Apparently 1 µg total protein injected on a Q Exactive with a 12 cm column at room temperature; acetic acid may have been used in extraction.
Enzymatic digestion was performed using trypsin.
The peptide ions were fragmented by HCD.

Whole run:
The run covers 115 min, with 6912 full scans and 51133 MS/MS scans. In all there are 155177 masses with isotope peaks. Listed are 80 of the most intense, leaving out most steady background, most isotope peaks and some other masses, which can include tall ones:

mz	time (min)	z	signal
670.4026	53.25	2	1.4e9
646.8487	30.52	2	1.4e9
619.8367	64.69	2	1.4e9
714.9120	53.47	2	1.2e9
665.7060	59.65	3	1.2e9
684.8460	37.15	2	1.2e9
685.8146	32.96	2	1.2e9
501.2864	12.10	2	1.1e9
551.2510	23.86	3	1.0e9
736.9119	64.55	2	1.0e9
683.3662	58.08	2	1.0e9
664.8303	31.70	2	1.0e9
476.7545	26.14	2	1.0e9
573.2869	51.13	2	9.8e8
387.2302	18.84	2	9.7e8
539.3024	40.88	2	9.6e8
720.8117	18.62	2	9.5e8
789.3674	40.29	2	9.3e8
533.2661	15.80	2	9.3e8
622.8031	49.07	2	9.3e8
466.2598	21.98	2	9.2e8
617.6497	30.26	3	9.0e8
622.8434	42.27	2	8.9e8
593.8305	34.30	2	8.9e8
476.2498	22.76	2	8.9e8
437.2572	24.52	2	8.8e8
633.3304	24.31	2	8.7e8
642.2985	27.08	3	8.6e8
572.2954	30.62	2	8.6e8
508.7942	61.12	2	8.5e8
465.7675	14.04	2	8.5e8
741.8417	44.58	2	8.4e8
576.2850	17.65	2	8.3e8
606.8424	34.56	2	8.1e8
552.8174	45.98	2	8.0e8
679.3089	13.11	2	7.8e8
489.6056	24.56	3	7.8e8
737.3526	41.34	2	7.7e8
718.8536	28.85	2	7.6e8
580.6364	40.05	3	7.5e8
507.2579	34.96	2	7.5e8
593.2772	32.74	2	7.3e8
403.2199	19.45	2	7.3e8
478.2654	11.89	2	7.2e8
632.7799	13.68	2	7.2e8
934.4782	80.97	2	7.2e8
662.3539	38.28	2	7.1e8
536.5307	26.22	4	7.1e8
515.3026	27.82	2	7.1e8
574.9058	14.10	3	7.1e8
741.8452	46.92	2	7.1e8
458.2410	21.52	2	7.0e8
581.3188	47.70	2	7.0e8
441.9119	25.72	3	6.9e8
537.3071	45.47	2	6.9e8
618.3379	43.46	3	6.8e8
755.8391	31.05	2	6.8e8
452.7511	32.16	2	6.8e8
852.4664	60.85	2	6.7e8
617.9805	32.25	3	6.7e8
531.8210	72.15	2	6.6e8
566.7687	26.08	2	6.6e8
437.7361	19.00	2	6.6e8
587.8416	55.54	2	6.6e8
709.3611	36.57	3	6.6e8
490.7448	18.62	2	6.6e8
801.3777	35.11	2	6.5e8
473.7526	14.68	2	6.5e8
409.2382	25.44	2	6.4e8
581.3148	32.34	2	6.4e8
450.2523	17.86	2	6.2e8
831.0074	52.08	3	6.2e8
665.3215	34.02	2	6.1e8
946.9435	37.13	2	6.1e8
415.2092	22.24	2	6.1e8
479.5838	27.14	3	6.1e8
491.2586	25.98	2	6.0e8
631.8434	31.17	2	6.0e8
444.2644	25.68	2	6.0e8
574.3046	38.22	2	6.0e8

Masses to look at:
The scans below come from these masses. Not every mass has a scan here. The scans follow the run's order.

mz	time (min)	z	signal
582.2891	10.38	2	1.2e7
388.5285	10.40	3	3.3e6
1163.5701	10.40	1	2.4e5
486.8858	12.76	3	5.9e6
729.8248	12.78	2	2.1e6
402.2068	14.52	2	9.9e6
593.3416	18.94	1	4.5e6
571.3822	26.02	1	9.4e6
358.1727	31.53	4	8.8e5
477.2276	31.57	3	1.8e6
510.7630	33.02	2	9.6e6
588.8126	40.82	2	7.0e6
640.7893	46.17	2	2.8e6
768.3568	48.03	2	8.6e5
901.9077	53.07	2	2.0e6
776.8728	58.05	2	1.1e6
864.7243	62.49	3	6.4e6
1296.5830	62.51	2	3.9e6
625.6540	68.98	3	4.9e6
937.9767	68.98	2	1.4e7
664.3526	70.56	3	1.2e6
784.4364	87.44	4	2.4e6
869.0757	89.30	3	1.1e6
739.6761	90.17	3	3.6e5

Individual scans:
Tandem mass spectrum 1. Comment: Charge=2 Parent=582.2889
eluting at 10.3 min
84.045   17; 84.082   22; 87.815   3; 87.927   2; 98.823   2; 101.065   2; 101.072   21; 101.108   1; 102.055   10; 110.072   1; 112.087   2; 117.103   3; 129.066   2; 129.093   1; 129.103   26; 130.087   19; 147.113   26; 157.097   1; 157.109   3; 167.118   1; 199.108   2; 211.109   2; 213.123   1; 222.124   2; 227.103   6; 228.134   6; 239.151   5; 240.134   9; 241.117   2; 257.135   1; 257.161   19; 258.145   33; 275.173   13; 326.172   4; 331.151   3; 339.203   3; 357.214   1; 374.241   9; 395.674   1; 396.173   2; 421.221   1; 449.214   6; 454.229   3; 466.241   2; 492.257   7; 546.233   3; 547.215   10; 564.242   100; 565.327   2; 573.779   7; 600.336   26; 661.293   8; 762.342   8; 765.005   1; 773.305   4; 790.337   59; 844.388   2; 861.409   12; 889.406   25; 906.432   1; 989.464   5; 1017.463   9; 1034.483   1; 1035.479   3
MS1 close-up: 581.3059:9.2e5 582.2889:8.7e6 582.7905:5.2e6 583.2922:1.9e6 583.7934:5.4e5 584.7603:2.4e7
Possible identities: {"RYEDPEVQK": 0.99}
Annotated peaks: 147.113 = y1 | 275.173 = y2 | 374.241 = y3 | 600.336 = y5 | 449.214 = b3 | 564.242 = b4 | 661.293 = b5 | 331.151 = b5^2 | 790.337 = b6 | 395.674 = b6^2 | 889.406 = b7 | 1017.463 = b8 | 129.103 = y1-18 | 130.087 = y1-17 | 257.161 = y2-18 | 258.145 = y2-17 | 357.214 = y3-17 | 989.464 = y8-18 | 546.233 = b4-18 | 547.215 = b4-17 | 773.305 = b6-17 | 421.221 = a3 | 762.342 = a6 | 861.409 = a7 | 573.779 = precursor-17^2 | 199.108 = internal PE-28 | 227.103 = internal PE | 228.134 = internal VQ | 326.172 = internal PEV | 454.229 = internal PEVQ | 84.045 = imm(E-18) | 84.082 = imm(K-17) | 101.072 = imm(Q) | 101.108 = imm(K) | 102.055 = imm(E) | 112.087 = imm(R-17)

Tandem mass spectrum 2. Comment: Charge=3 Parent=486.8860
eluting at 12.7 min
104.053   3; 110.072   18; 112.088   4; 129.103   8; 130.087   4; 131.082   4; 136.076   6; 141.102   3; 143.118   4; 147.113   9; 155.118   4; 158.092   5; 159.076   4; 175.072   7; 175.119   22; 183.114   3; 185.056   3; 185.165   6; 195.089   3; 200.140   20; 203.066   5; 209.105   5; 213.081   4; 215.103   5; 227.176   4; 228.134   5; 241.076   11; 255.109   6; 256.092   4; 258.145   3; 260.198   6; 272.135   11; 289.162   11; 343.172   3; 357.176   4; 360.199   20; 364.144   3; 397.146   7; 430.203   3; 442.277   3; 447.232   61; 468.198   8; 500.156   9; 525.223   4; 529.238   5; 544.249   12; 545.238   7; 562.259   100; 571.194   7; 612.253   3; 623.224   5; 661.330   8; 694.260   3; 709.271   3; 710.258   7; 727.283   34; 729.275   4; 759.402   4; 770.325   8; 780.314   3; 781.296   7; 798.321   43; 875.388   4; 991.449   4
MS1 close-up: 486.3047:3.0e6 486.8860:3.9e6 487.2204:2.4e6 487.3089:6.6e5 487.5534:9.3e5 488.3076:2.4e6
Possible identities: {"NICHGSDAVDSANR": 0.99}
Annotated peaks: 175.119 = y1 | 289.162 = y2 | 360.199 = y3 | 447.232 = y4 | 562.259 = y5 | 661.330 = y6 | 991.449 = y10 | 228.134 = b2 | 468.198 = b4 | 525.223 = b5 | 612.253 = b6 | 727.283 = b7 | 364.144 = b7^2 | 798.321 = b8 | 158.092 = y1-17 | 272.135 = y2-17 | 343.172 = y3-17 | 430.203 = y4-17 | 544.249 = y5-18 | 545.238 = y5-17 | 709.271 = b7-18 | 710.258 = b7-17 | 780.314 = b8-18 | 781.296 = b8-17 | 200.140 = a2 | 770.325 = a8 | 131.082 = internal SA-28 | 159.076 = internal SA | 175.072 = internal SD-28 | 185.056 = internal SD-18 | 195.089 = internal HG | 203.066 = internal SD | 213.081 = internal CH-28 | 215.103 = internal VD | 241.076 = internal CH | 397.146 = internal HGSD | 110.072 = imm(H) | 112.088 = imm(R-17)

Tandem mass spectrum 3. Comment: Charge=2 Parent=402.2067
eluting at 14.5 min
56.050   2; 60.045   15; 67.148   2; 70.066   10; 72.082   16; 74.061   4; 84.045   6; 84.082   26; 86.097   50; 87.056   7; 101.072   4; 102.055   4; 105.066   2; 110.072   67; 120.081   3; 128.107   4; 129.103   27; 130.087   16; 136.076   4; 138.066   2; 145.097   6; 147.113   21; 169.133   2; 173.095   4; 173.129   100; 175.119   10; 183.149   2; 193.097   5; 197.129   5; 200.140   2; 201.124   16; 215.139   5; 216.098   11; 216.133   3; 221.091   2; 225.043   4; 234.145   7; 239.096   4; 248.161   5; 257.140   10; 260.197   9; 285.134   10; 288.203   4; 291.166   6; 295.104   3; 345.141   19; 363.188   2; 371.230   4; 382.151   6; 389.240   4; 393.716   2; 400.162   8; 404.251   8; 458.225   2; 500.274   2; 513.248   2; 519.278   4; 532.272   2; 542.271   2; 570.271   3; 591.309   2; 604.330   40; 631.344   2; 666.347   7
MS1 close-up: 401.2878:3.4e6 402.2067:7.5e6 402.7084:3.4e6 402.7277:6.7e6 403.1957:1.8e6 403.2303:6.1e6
Possible identities: {"HFDLGSK": 0.99}
Annotated peaks: 147.113 = y1 | 234.145 = y2 | 291.166 = y3 | 404.251 = y4 | 519.278 = y5 | 666.347 = y6 | 285.134 = b2 | 400.162 = b3 | 513.248 = b4 | 570.271 = b5 | 129.103 = y1-18 | 130.087 = y1-17 | 216.133 = y2-18 | 382.151 = b3-18 | 257.140 = a2 | 542.271 = a5 | 60.045 = imm(S) | 84.082 = imm(K-17) | 86.097 = imm(L/I) | 110.072 = imm(H) | 120.081 = imm(F)

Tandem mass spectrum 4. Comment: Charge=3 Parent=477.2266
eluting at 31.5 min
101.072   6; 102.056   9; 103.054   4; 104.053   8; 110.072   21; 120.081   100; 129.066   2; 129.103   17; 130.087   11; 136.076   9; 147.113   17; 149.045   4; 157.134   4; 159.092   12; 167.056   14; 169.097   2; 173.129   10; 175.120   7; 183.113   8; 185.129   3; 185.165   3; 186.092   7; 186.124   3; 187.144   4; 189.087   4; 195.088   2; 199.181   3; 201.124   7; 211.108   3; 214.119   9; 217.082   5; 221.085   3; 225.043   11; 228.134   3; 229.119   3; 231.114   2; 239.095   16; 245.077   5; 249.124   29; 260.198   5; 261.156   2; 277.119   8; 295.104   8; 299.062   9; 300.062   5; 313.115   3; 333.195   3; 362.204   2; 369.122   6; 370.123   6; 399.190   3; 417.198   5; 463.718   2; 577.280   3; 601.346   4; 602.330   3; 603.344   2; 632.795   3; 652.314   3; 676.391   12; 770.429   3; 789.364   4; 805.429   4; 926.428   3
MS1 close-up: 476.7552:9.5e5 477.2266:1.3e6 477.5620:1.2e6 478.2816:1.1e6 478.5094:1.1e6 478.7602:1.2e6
Possible identities: {"FEVQHHGDFWK": 0.99}
Annotated peaks: 147.113 = y1 | 333.195 = y2 | 652.314 = y5 | 789.364 = y6 | 926.428 = y7 | 463.718 = y7^2 | 577.280 = y9^2 | 277.119 = b2 | 129.103 = y1-18 | 130.087 = y1-17 | 632.795 = y10-18^2 | 249.124 = a2 | 195.088 = internal HG | 201.124 = internal EV-28 | 211.108 = internal EV-18 | 228.134 = internal VQ | 229.119 = internal EV | 101.072 = imm(Q) | 102.056 = imm(E) | 110.072 = imm(H) | 120.081 = imm(F) | 159.092 = imm(W)

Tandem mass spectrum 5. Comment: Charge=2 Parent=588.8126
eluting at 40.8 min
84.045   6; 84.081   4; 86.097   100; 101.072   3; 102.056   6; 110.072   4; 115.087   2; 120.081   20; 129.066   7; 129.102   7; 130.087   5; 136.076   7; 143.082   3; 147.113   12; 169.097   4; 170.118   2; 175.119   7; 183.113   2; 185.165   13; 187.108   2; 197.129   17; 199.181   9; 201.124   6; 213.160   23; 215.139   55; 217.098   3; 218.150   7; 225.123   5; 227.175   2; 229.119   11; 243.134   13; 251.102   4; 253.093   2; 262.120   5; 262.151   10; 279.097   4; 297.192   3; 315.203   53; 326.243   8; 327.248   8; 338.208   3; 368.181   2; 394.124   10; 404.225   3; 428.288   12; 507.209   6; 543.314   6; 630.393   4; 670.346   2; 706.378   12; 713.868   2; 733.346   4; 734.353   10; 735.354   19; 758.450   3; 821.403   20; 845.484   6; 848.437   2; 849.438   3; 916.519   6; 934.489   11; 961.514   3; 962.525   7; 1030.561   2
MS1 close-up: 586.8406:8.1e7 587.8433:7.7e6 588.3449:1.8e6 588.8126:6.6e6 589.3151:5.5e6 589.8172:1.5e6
Possible identities: {"EIIDYDLPAK": 0.99}
Annotated peaks: 147.113 = y1 | 218.150 = y2 | 315.203 = y3 | 428.288 = y4 | 543.314 = y5 | 706.378 = y6 | 821.403 = y7 | 934.489 = y8 | 243.134 = b2 | 129.102 = y1-18 | 130.087 = y1-17 | 201.124 = y2-17 | 297.192 = y3-18 | 225.123 = b2-18 | 338.208 = b3-18 | 102.056 = a1 | 215.139 = a2 | 169.097 = internal PA | 199.181 = internal II-28 | 227.175 = internal II | 229.119 = internal ID | 251.102 = internal DY-28 | 279.097 = internal DY | 394.124 = internal DYD | 507.209 = internal IDYD | 84.045 = imm(E-18) | 84.081 = imm(K-17) | 86.097 = imm(L/I) | 136.076 = imm(Y)

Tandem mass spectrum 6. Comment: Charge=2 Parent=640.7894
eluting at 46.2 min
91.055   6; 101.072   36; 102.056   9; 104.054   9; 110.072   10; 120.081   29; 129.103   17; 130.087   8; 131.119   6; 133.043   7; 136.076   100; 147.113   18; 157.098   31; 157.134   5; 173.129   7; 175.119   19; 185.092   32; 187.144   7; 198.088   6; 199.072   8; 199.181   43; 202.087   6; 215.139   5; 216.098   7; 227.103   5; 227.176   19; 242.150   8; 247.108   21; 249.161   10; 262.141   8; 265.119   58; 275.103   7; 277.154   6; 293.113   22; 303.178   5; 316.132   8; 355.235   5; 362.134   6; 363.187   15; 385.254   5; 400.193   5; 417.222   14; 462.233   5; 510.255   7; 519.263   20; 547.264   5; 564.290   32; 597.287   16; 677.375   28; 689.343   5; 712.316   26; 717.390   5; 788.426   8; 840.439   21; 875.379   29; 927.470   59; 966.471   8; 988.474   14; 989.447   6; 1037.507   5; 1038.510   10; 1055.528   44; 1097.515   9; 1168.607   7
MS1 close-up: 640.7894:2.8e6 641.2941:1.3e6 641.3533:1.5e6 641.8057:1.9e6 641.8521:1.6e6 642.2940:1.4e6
Possible identities: {"EYLYDSFTDK": 0.99}
Annotated peaks: 147.113 = y1 | 262.141 = y2 | 363.187 = y3 | 510.255 = y4 | 597.287 = y5 | 712.316 = y6 | 875.379 = y7 | 293.113 = b2 | 129.103 = y1-18 | 130.087 = y1-17 | 275.103 = b2-18 | 102.056 = a1 | 265.119 = a2 | 120.081 = imm(F) | 136.076 = imm(Y)
Looks chimeric with: ILQSYLFNQR [z=2] - 175.119 = y1 | 227.176 = b2 | 303.178 = y2 | 355.235 = b3 | 417.222 = y3 | 564.290 = y4 | 677.375 = y5 | 840.439 = y6 | 927.470 = y7 | 1055.528 = y8 | 1168.607 = y9

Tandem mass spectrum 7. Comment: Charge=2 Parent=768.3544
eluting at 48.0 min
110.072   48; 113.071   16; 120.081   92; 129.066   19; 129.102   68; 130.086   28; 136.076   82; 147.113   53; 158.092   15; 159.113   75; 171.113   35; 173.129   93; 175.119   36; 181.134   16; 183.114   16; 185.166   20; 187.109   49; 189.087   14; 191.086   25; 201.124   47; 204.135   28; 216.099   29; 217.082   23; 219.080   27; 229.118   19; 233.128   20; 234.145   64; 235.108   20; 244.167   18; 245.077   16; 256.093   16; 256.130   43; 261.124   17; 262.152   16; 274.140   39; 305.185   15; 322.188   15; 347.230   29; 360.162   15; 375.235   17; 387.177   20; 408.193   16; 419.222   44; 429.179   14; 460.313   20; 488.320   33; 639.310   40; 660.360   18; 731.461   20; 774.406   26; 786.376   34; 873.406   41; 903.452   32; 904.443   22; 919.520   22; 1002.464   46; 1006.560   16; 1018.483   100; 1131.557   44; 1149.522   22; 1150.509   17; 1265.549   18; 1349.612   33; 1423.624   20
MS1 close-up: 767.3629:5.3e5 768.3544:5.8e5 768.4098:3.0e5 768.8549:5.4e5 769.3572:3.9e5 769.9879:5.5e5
Possible identities: {"IGTDFESFGYGGTGK": 0.99}
Annotated peaks: 147.113 = y1 | 204.135 = y2 | 305.185 = y3 | 419.222 = y5 | 639.310 = y7 | 786.376 = y8 | 873.406 = y9 | 1002.464 = y10 | 1149.522 = y11 | 171.113 = b2 | 129.102 = y1-18 | 130.086 = y1-17 | 187.109 = y2-17 | 244.167 = a3 | 216.099 = internal GGT | 120.081 = imm(F) | 136.076 = imm(Y)
Looks chimeric with: SVSMLDENGDILSR [z=2] - 175.119 = y1 | 262.152 = y2 | 274.140 = b3 | 375.235 = y3 | 488.320 = y4 | 774.406 = y7 | 903.452 = y8 | 1018.483 = y9 | 1131.557 = y10

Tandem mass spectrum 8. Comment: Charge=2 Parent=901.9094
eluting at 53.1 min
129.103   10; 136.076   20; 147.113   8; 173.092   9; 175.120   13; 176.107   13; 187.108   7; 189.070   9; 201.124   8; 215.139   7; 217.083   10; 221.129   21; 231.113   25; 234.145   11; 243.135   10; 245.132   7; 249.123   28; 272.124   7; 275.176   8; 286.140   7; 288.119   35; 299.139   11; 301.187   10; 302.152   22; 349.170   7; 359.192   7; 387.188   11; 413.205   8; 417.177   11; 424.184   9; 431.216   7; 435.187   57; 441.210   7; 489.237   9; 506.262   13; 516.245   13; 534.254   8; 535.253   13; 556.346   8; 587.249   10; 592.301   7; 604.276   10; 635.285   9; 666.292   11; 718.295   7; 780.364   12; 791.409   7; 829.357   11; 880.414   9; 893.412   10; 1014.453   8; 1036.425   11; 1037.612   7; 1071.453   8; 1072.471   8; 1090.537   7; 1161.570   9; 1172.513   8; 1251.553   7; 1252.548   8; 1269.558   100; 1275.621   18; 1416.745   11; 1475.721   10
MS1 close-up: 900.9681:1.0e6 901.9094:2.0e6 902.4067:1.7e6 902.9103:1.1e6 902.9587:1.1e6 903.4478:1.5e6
Possible identities: {"FTADVPTGANYMWDSK": 0.99}
Annotated peaks: 147.113 = y1 | 234.145 = y2 | 349.170 = y3 | 535.253 = y4 | 666.292 = y5 | 829.357 = y6 | 1071.453 = y9 | 1172.513 = y10 | 1269.558 = y11 | 635.285 = y11^2 | 249.123 = b2 | 435.187 = b4 | 534.254 = b5 | 129.103 = y1-18 | 231.113 = b2-18 | 302.152 = b3-18 | 417.177 = b4-18 | 516.245 = b5-18 | 221.129 = a2 | 506.262 = a5 | 173.092 = internal TA | 286.140 = internal ADV | 288.119 = internal TAD | 387.188 = internal TADV | 413.205 = internal DVPT | 441.210 = internal PTGAN | 604.276 = internal PTGANY | 136.076 = imm(Y)

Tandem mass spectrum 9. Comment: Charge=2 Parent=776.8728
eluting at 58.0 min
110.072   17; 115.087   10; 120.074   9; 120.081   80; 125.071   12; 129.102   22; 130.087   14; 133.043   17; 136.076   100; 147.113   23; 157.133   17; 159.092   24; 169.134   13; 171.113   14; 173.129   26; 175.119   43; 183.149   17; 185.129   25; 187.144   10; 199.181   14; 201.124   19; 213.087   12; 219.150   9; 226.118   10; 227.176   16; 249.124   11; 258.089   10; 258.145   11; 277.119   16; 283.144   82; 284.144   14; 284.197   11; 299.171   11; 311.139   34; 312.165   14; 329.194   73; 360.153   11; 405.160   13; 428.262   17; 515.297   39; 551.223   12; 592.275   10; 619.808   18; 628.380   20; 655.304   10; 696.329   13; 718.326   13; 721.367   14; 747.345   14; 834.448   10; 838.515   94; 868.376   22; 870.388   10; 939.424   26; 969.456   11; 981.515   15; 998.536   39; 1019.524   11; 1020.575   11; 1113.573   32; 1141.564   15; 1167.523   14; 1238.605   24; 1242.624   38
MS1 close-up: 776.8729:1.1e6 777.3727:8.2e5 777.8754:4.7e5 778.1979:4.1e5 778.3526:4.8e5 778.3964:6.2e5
Possible identities: {"YFEDC[Carbamidomethyl]PLLSVPGR": 0.90}
Annotated peaks: 175.119 = y1 | 329.194 = y3 | 428.262 = y4 | 515.297 = y5 | 628.380 = y6 | 838.515 = y8 | 998.536 = y9 | 1113.573 = y10 | 1242.624 = y11 | 311.139 = b2 | 312.165 = y3-17 | 981.515 = y9-17 | 283.144 = a2 | 173.129 = internal LS-28 | 199.181 = internal LL-28 | 201.124 = internal LS | 227.176 = internal LL | 249.124 = internal FE-28 | 258.089 = internal C[Carbamidomethyl]P | 277.119 = internal FE | 120.081 = imm(F) | 133.043 = imm(C(cam)) | 136.076 = imm(Y)

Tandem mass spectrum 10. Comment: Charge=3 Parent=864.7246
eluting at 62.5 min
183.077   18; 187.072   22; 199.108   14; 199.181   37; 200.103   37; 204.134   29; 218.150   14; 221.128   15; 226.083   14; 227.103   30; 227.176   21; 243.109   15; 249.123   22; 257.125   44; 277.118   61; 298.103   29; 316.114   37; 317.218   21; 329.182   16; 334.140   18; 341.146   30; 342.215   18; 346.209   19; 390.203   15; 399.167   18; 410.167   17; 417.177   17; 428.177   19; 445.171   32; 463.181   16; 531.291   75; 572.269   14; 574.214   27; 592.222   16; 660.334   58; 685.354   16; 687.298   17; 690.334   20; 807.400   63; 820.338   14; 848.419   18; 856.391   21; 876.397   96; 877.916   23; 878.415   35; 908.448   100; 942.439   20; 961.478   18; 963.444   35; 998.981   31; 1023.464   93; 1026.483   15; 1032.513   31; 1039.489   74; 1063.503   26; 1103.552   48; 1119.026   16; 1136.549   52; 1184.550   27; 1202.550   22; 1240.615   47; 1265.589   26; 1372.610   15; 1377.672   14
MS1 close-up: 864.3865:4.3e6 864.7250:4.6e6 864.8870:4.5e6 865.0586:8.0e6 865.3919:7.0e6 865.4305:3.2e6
Possible identities: {"AQGLSDLYDPENSYMTFEGQQAK": 0.99}
Annotated peaks: 218.150 = y2 | 346.209 = y3 | 531.291 = y5 | 660.334 = y6 | 807.400 = y7 | 908.448 = y8 | 1039.489 = y9 | 1202.550 = y10 | 200.103 = b2 | 257.125 = b3 | 572.269 = b6 | 685.354 = b7 | 848.419 = b8 | 963.444 = b9 | 329.182 = y3-17 | 1184.550 = y10-18 | 183.077 = b2-17 | 1372.610 = b13-18 | 334.140 = internal FEG | 341.146 = internal PEN | 428.177 = internal PENS
Looks chimeric with: EGEFELFGEEDEIGK [z=2] - 187.072 = b2 | 204.134 = y2 | 316.114 = b3 | 317.218 = y3 | 463.181 = b4 | 592.222 = b5 | 690.334 = y6 | 876.397 = y8 | 1023.464 = y9 | 1136.549 = y10 | 1265.589 = y11

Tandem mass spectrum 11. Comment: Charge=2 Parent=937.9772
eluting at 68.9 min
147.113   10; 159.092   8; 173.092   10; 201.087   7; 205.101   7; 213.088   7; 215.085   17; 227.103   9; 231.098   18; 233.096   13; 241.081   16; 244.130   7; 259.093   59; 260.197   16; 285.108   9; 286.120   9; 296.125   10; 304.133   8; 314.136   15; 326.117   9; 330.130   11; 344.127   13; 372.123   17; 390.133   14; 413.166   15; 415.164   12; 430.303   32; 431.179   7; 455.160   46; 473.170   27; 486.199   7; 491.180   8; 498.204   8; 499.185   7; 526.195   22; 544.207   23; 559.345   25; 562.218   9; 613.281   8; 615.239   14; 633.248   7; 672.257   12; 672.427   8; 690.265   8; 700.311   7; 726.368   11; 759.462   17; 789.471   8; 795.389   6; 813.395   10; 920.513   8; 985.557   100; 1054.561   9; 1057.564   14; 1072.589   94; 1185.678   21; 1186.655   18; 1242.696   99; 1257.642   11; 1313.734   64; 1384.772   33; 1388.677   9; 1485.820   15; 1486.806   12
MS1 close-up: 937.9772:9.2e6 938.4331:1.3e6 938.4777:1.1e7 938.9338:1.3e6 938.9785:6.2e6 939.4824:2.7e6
Possible identities: {"EEMTAAGLSPESIEGILK": 0.99}
Annotated peaks: 147.113 = y1 | 260.197 = y2 | 430.303 = y4 | 559.345 = y5 | 672.427 = y6 | 759.462 = y7 | 985.557 = y9 | 1072.589 = y10 | 1185.678 = y11 | 1242.696 = y12 | 1313.734 = y13 | 1384.772 = y14 | 1485.820 = y15 | 259.093 = b2 | 390.133 = b3 | 491.180 = b4 | 562.218 = b5 | 241.081 = b2-18 | 372.123 = b3-18 | 473.170 = b4-18 | 544.207 = b5-18 | 615.239 = b6-18 | 231.098 = a2 | 173.092 = internal TA | 205.101 = internal MT-28 | 215.085 = internal MT-18 | 227.103 = internal PE | 233.096 = internal MT | 244.130 = internal TAA | 286.120 = internal MTA-18 | 296.125 = internal SPE-18 | 304.133 = internal MTA | 314.136 = internal SPE | 613.281 = internal PESIEG

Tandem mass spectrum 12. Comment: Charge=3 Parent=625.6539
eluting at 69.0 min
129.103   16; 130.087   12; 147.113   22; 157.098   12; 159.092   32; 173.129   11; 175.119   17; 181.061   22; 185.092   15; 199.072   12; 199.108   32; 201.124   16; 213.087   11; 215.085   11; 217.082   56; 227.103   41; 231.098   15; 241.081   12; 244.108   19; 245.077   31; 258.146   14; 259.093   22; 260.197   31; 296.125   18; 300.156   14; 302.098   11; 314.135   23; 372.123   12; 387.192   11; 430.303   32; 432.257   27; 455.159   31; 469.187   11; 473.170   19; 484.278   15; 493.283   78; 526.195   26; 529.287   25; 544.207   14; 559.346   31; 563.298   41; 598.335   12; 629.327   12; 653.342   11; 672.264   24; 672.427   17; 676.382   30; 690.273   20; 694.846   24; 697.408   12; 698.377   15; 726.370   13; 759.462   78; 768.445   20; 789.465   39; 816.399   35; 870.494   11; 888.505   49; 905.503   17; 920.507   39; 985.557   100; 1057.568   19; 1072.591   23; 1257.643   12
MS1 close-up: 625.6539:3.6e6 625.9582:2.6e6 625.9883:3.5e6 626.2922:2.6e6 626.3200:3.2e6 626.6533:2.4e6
Same neutral mass as scan 11, in a different charge state and at about the same time. Recurring here: scan 11's y1, y2, y4, y5, y6, y7, y9 and y10.
Possible identities: {"EEMTAAGLSPESIEGILK": 0.99}
Annotated peaks: 147.113 = y1 | 260.197 = y2 | 430.303 = y4 | 559.346 = y5 | 672.427 = y6 | 759.462 = y7 | 888.505 = y8 | 985.557 = y9 | 493.283 = y9^2 | 1072.591 = y10 | 259.093 = b2 | 690.273 = b7 | 129.103 = y1-18 | 130.087 = y1-17 | 870.494 = y8-18 | 484.278 = y9-18^2 | 241.081 = b2-18 | 372.123 = b3-18 | 473.170 = b4-18 | 544.207 = b5-18 | 672.264 = b7-18 | 231.098 = a2 | 157.098 = internal SP-28 | 173.129 = internal LS-28 | 185.092 = internal SP | 199.072 = internal ES-18 | 199.108 = internal PE-28 | 201.124 = internal LS | 217.082 = internal ES | 227.103 = internal PE | 258.146 = internal GLS | 296.125 = internal SPE-18 | 300.156 = internal IEG | 314.135 = internal SPE
Looks chimeric with: VQQTDSQNAHAVFYLR [z=3] - 175.119 = y1 | 598.335 = y4 | 697.408 = y5 | 768.445 = y6 | 905.503 = y7

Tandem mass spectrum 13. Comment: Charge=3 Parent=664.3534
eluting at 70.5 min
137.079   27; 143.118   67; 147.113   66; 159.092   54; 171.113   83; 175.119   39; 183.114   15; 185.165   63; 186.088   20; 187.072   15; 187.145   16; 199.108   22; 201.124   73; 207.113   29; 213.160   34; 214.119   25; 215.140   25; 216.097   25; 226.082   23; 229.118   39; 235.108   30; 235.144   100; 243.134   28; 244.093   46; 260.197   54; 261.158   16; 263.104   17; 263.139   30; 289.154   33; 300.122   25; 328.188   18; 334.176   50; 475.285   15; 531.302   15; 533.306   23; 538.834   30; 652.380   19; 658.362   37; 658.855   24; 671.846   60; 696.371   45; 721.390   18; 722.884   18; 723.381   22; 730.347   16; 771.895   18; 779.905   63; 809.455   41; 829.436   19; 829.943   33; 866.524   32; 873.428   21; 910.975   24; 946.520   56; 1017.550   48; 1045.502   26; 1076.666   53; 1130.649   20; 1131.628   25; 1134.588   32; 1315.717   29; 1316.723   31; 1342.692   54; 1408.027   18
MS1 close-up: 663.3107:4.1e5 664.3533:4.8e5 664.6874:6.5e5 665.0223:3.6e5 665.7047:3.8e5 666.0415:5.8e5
Possible identities: {"VAYVNEGGALAHLYSWLK": 0.99}
Annotated peaks: 147.113 = y1 | 260.197 = y2 | 533.306 = y4 | 696.371 = y5 | 809.455 = y6 | 946.520 = y7 | 1017.550 = y8 | 1130.649 = y9 | 1315.717 = y12 | 658.362 = y12^2 | 722.884 = y13^2 | 779.905 = y14^2 | 829.436 = y15^2 | 910.975 = y16^2 | 171.113 = b2 | 334.176 = b3 | 143.118 = a2 | 186.088 = internal GGA | 226.082 = internal EGG-18 | 244.093 = internal EGG | 159.092 = imm(W) | 723.381 = y13^2+i | 829.943 = y15^2+i | 1316.723 = y12+i

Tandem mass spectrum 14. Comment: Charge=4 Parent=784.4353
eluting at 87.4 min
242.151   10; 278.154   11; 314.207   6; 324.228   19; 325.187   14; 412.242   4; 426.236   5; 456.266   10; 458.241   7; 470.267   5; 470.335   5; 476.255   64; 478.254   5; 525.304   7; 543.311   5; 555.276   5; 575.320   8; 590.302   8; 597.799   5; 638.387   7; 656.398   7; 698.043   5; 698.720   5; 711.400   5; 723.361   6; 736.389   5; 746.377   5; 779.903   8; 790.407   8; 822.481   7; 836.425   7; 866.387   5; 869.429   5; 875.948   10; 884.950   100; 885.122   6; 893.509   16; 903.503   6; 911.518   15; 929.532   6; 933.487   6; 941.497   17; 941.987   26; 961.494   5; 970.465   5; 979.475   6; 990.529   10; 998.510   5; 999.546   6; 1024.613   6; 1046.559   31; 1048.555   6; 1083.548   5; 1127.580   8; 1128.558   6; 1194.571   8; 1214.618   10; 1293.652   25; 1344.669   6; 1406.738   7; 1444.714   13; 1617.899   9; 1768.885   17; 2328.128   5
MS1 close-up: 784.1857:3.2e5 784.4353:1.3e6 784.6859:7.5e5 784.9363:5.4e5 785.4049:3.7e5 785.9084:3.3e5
Possible identities: {"SLLQTITTALPIIPNLTESHSLSQVPTMK with an M+1 precursor": 0.99}
Annotated peaks: 278.154 = y2 | 476.255 = y4 | 575.320 = y5 | 790.407 = y7 | 903.503 = y8 | 990.529 = y9 | 1127.580 = y10 | 1214.618 = y11 | 1444.714 = y13 | 836.425 = y15^2 | 1768.885 = y16 | 884.950 = y16^2 | 590.302 = y16^3 | 941.497 = y17^2 | 1046.559 = y19^2 | 698.043 = y19^3 | 314.207 = b3 | 543.311 = b5 | 656.398 = b6 | 929.532 = b9 | 458.241 = y4-18 | 875.948 = y16-18^2 | 525.304 = b5-18 | 638.387 = b6-18 | 911.518 = b9-18 | 1024.613 = b10-18 | 242.151 = internal LQ | 324.228 = internal LPI | 325.187 = internal IPN | 426.236 = internal PNLT | 555.276 = internal PNLTE

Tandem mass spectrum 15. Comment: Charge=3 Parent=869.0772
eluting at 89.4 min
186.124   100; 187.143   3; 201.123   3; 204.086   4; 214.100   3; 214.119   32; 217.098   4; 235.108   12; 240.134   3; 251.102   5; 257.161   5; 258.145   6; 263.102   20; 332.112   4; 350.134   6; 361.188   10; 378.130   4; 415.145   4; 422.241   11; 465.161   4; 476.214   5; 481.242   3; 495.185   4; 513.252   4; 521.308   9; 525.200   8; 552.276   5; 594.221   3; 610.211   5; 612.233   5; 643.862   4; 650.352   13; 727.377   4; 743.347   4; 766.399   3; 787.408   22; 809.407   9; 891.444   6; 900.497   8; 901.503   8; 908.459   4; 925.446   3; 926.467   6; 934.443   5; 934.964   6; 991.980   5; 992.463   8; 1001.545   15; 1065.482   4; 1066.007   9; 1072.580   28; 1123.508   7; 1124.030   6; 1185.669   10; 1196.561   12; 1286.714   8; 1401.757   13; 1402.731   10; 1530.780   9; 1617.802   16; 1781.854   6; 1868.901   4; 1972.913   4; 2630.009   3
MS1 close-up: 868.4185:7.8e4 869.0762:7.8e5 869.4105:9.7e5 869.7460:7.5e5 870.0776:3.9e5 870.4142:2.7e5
Possible identities: {"NVFDFDSYSEDTIATIHEVFQK": 0.99}
Annotated peaks: 422.241 = y3 | 521.308 = y4 | 650.352 = y5 | 787.408 = y6 | 900.497 = y7 | 1001.545 = y8 | 1072.580 = y9 | 1185.669 = y10 | 1286.714 = y11 | 643.862 = y11^2 | 1401.757 = y12 | 1530.780 = y13 | 1617.802 = y14 | 809.407 = y14^2 | 991.980 = y17^2 | 1196.561 = y20^2 | 214.119 = b2 | 361.188 = b3 | 476.214 = b4 | 257.161 = y2-18 | 258.145 = y2-17 | 925.446 = y16-18^2 | 186.124 = a2 | 235.108 = internal FD-28 | 251.102 = internal SY | 263.102 = internal FD | 332.112 = internal SED | 350.134 = internal FDS | 378.130 = internal DFD | 465.161 = internal DFDS | 481.242 = internal TIHE | 525.200 = internal FDFD | 901.503 = y7+i

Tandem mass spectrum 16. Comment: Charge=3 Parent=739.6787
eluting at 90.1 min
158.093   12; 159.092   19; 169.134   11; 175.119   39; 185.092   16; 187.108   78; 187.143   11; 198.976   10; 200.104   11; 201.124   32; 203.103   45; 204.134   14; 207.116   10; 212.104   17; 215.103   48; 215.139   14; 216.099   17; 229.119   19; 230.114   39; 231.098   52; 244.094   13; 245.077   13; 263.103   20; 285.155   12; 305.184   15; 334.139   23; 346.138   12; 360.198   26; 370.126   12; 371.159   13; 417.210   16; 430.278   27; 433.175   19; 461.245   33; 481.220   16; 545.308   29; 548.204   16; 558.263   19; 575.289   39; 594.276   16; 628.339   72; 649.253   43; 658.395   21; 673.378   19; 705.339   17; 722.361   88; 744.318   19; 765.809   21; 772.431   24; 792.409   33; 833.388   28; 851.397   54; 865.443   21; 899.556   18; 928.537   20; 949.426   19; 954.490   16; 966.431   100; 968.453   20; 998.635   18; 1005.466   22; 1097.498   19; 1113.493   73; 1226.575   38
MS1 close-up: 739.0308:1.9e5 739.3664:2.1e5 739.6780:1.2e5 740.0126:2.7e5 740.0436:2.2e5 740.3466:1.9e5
Possible identities: {"TEMADTITQLFDEFNTNAR": 0.99}
Annotated peaks: 175.119 = y1 | 360.198 = y3 | 461.245 = y4 | 575.289 = y5 | 722.361 = y6 | 851.397 = y7 | 966.431 = y8 | 1113.493 = y9 | 1226.575 = y10 | 231.098 = b2 | 433.175 = b4 | 548.204 = b5 | 649.253 = b6 | 158.093 = y1-17 | 558.263 = y5-17 | 705.339 = y6-17 | 833.388 = y7-18 | 744.318 = b7-18 | 203.103 = a2 | 334.139 = a3 | 187.143 = internal TI-28 | 212.104 = internal TQ-18 | 215.139 = internal TI | 216.099 = internal NT | 230.114 = internal TQ | 245.077 = internal DE | 263.103 = internal FD

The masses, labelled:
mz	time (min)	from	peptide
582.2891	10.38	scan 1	RYEDPEVQK
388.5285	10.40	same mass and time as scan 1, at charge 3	RYEDPEVQK
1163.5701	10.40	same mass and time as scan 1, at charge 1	RYEDPEVQK
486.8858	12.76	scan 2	NICHGSDAVDSANR
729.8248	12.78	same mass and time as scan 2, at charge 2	NICHGSDAVDSANR
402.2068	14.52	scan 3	HFDLGSK
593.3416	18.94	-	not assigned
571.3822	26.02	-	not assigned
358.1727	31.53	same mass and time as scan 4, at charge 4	FEVQHHGDFWK
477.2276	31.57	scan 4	FEVQHHGDFWK
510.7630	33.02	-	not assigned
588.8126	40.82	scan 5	EIIDYDLPAK
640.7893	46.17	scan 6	EYLYDSFTDK
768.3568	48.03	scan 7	IGTDFESFGYGGTGK
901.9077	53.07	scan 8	FTADVPTGANYMWDSK
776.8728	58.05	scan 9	YFEDC[Carbamidomethyl]PLLSVPGR
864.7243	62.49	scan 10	AQGLSDLYDPENSYMTFEGQQAK
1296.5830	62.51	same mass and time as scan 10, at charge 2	AQGLSDLYDPENSYMTFEGQQAK
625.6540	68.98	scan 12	EEMTAAGLSPESIEGILK
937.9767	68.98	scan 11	EEMTAAGLSPESIEGILK
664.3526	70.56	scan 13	VAYVNEGGALAHLYSWLK
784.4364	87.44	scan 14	SLLQTITTALPIIPNLTESHSLSQVPTMK with an M+1 precursor
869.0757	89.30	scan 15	NVFDFDSYSEDTIATIHEVFQK
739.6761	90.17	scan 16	TEMADTITQLFDEFNTNAR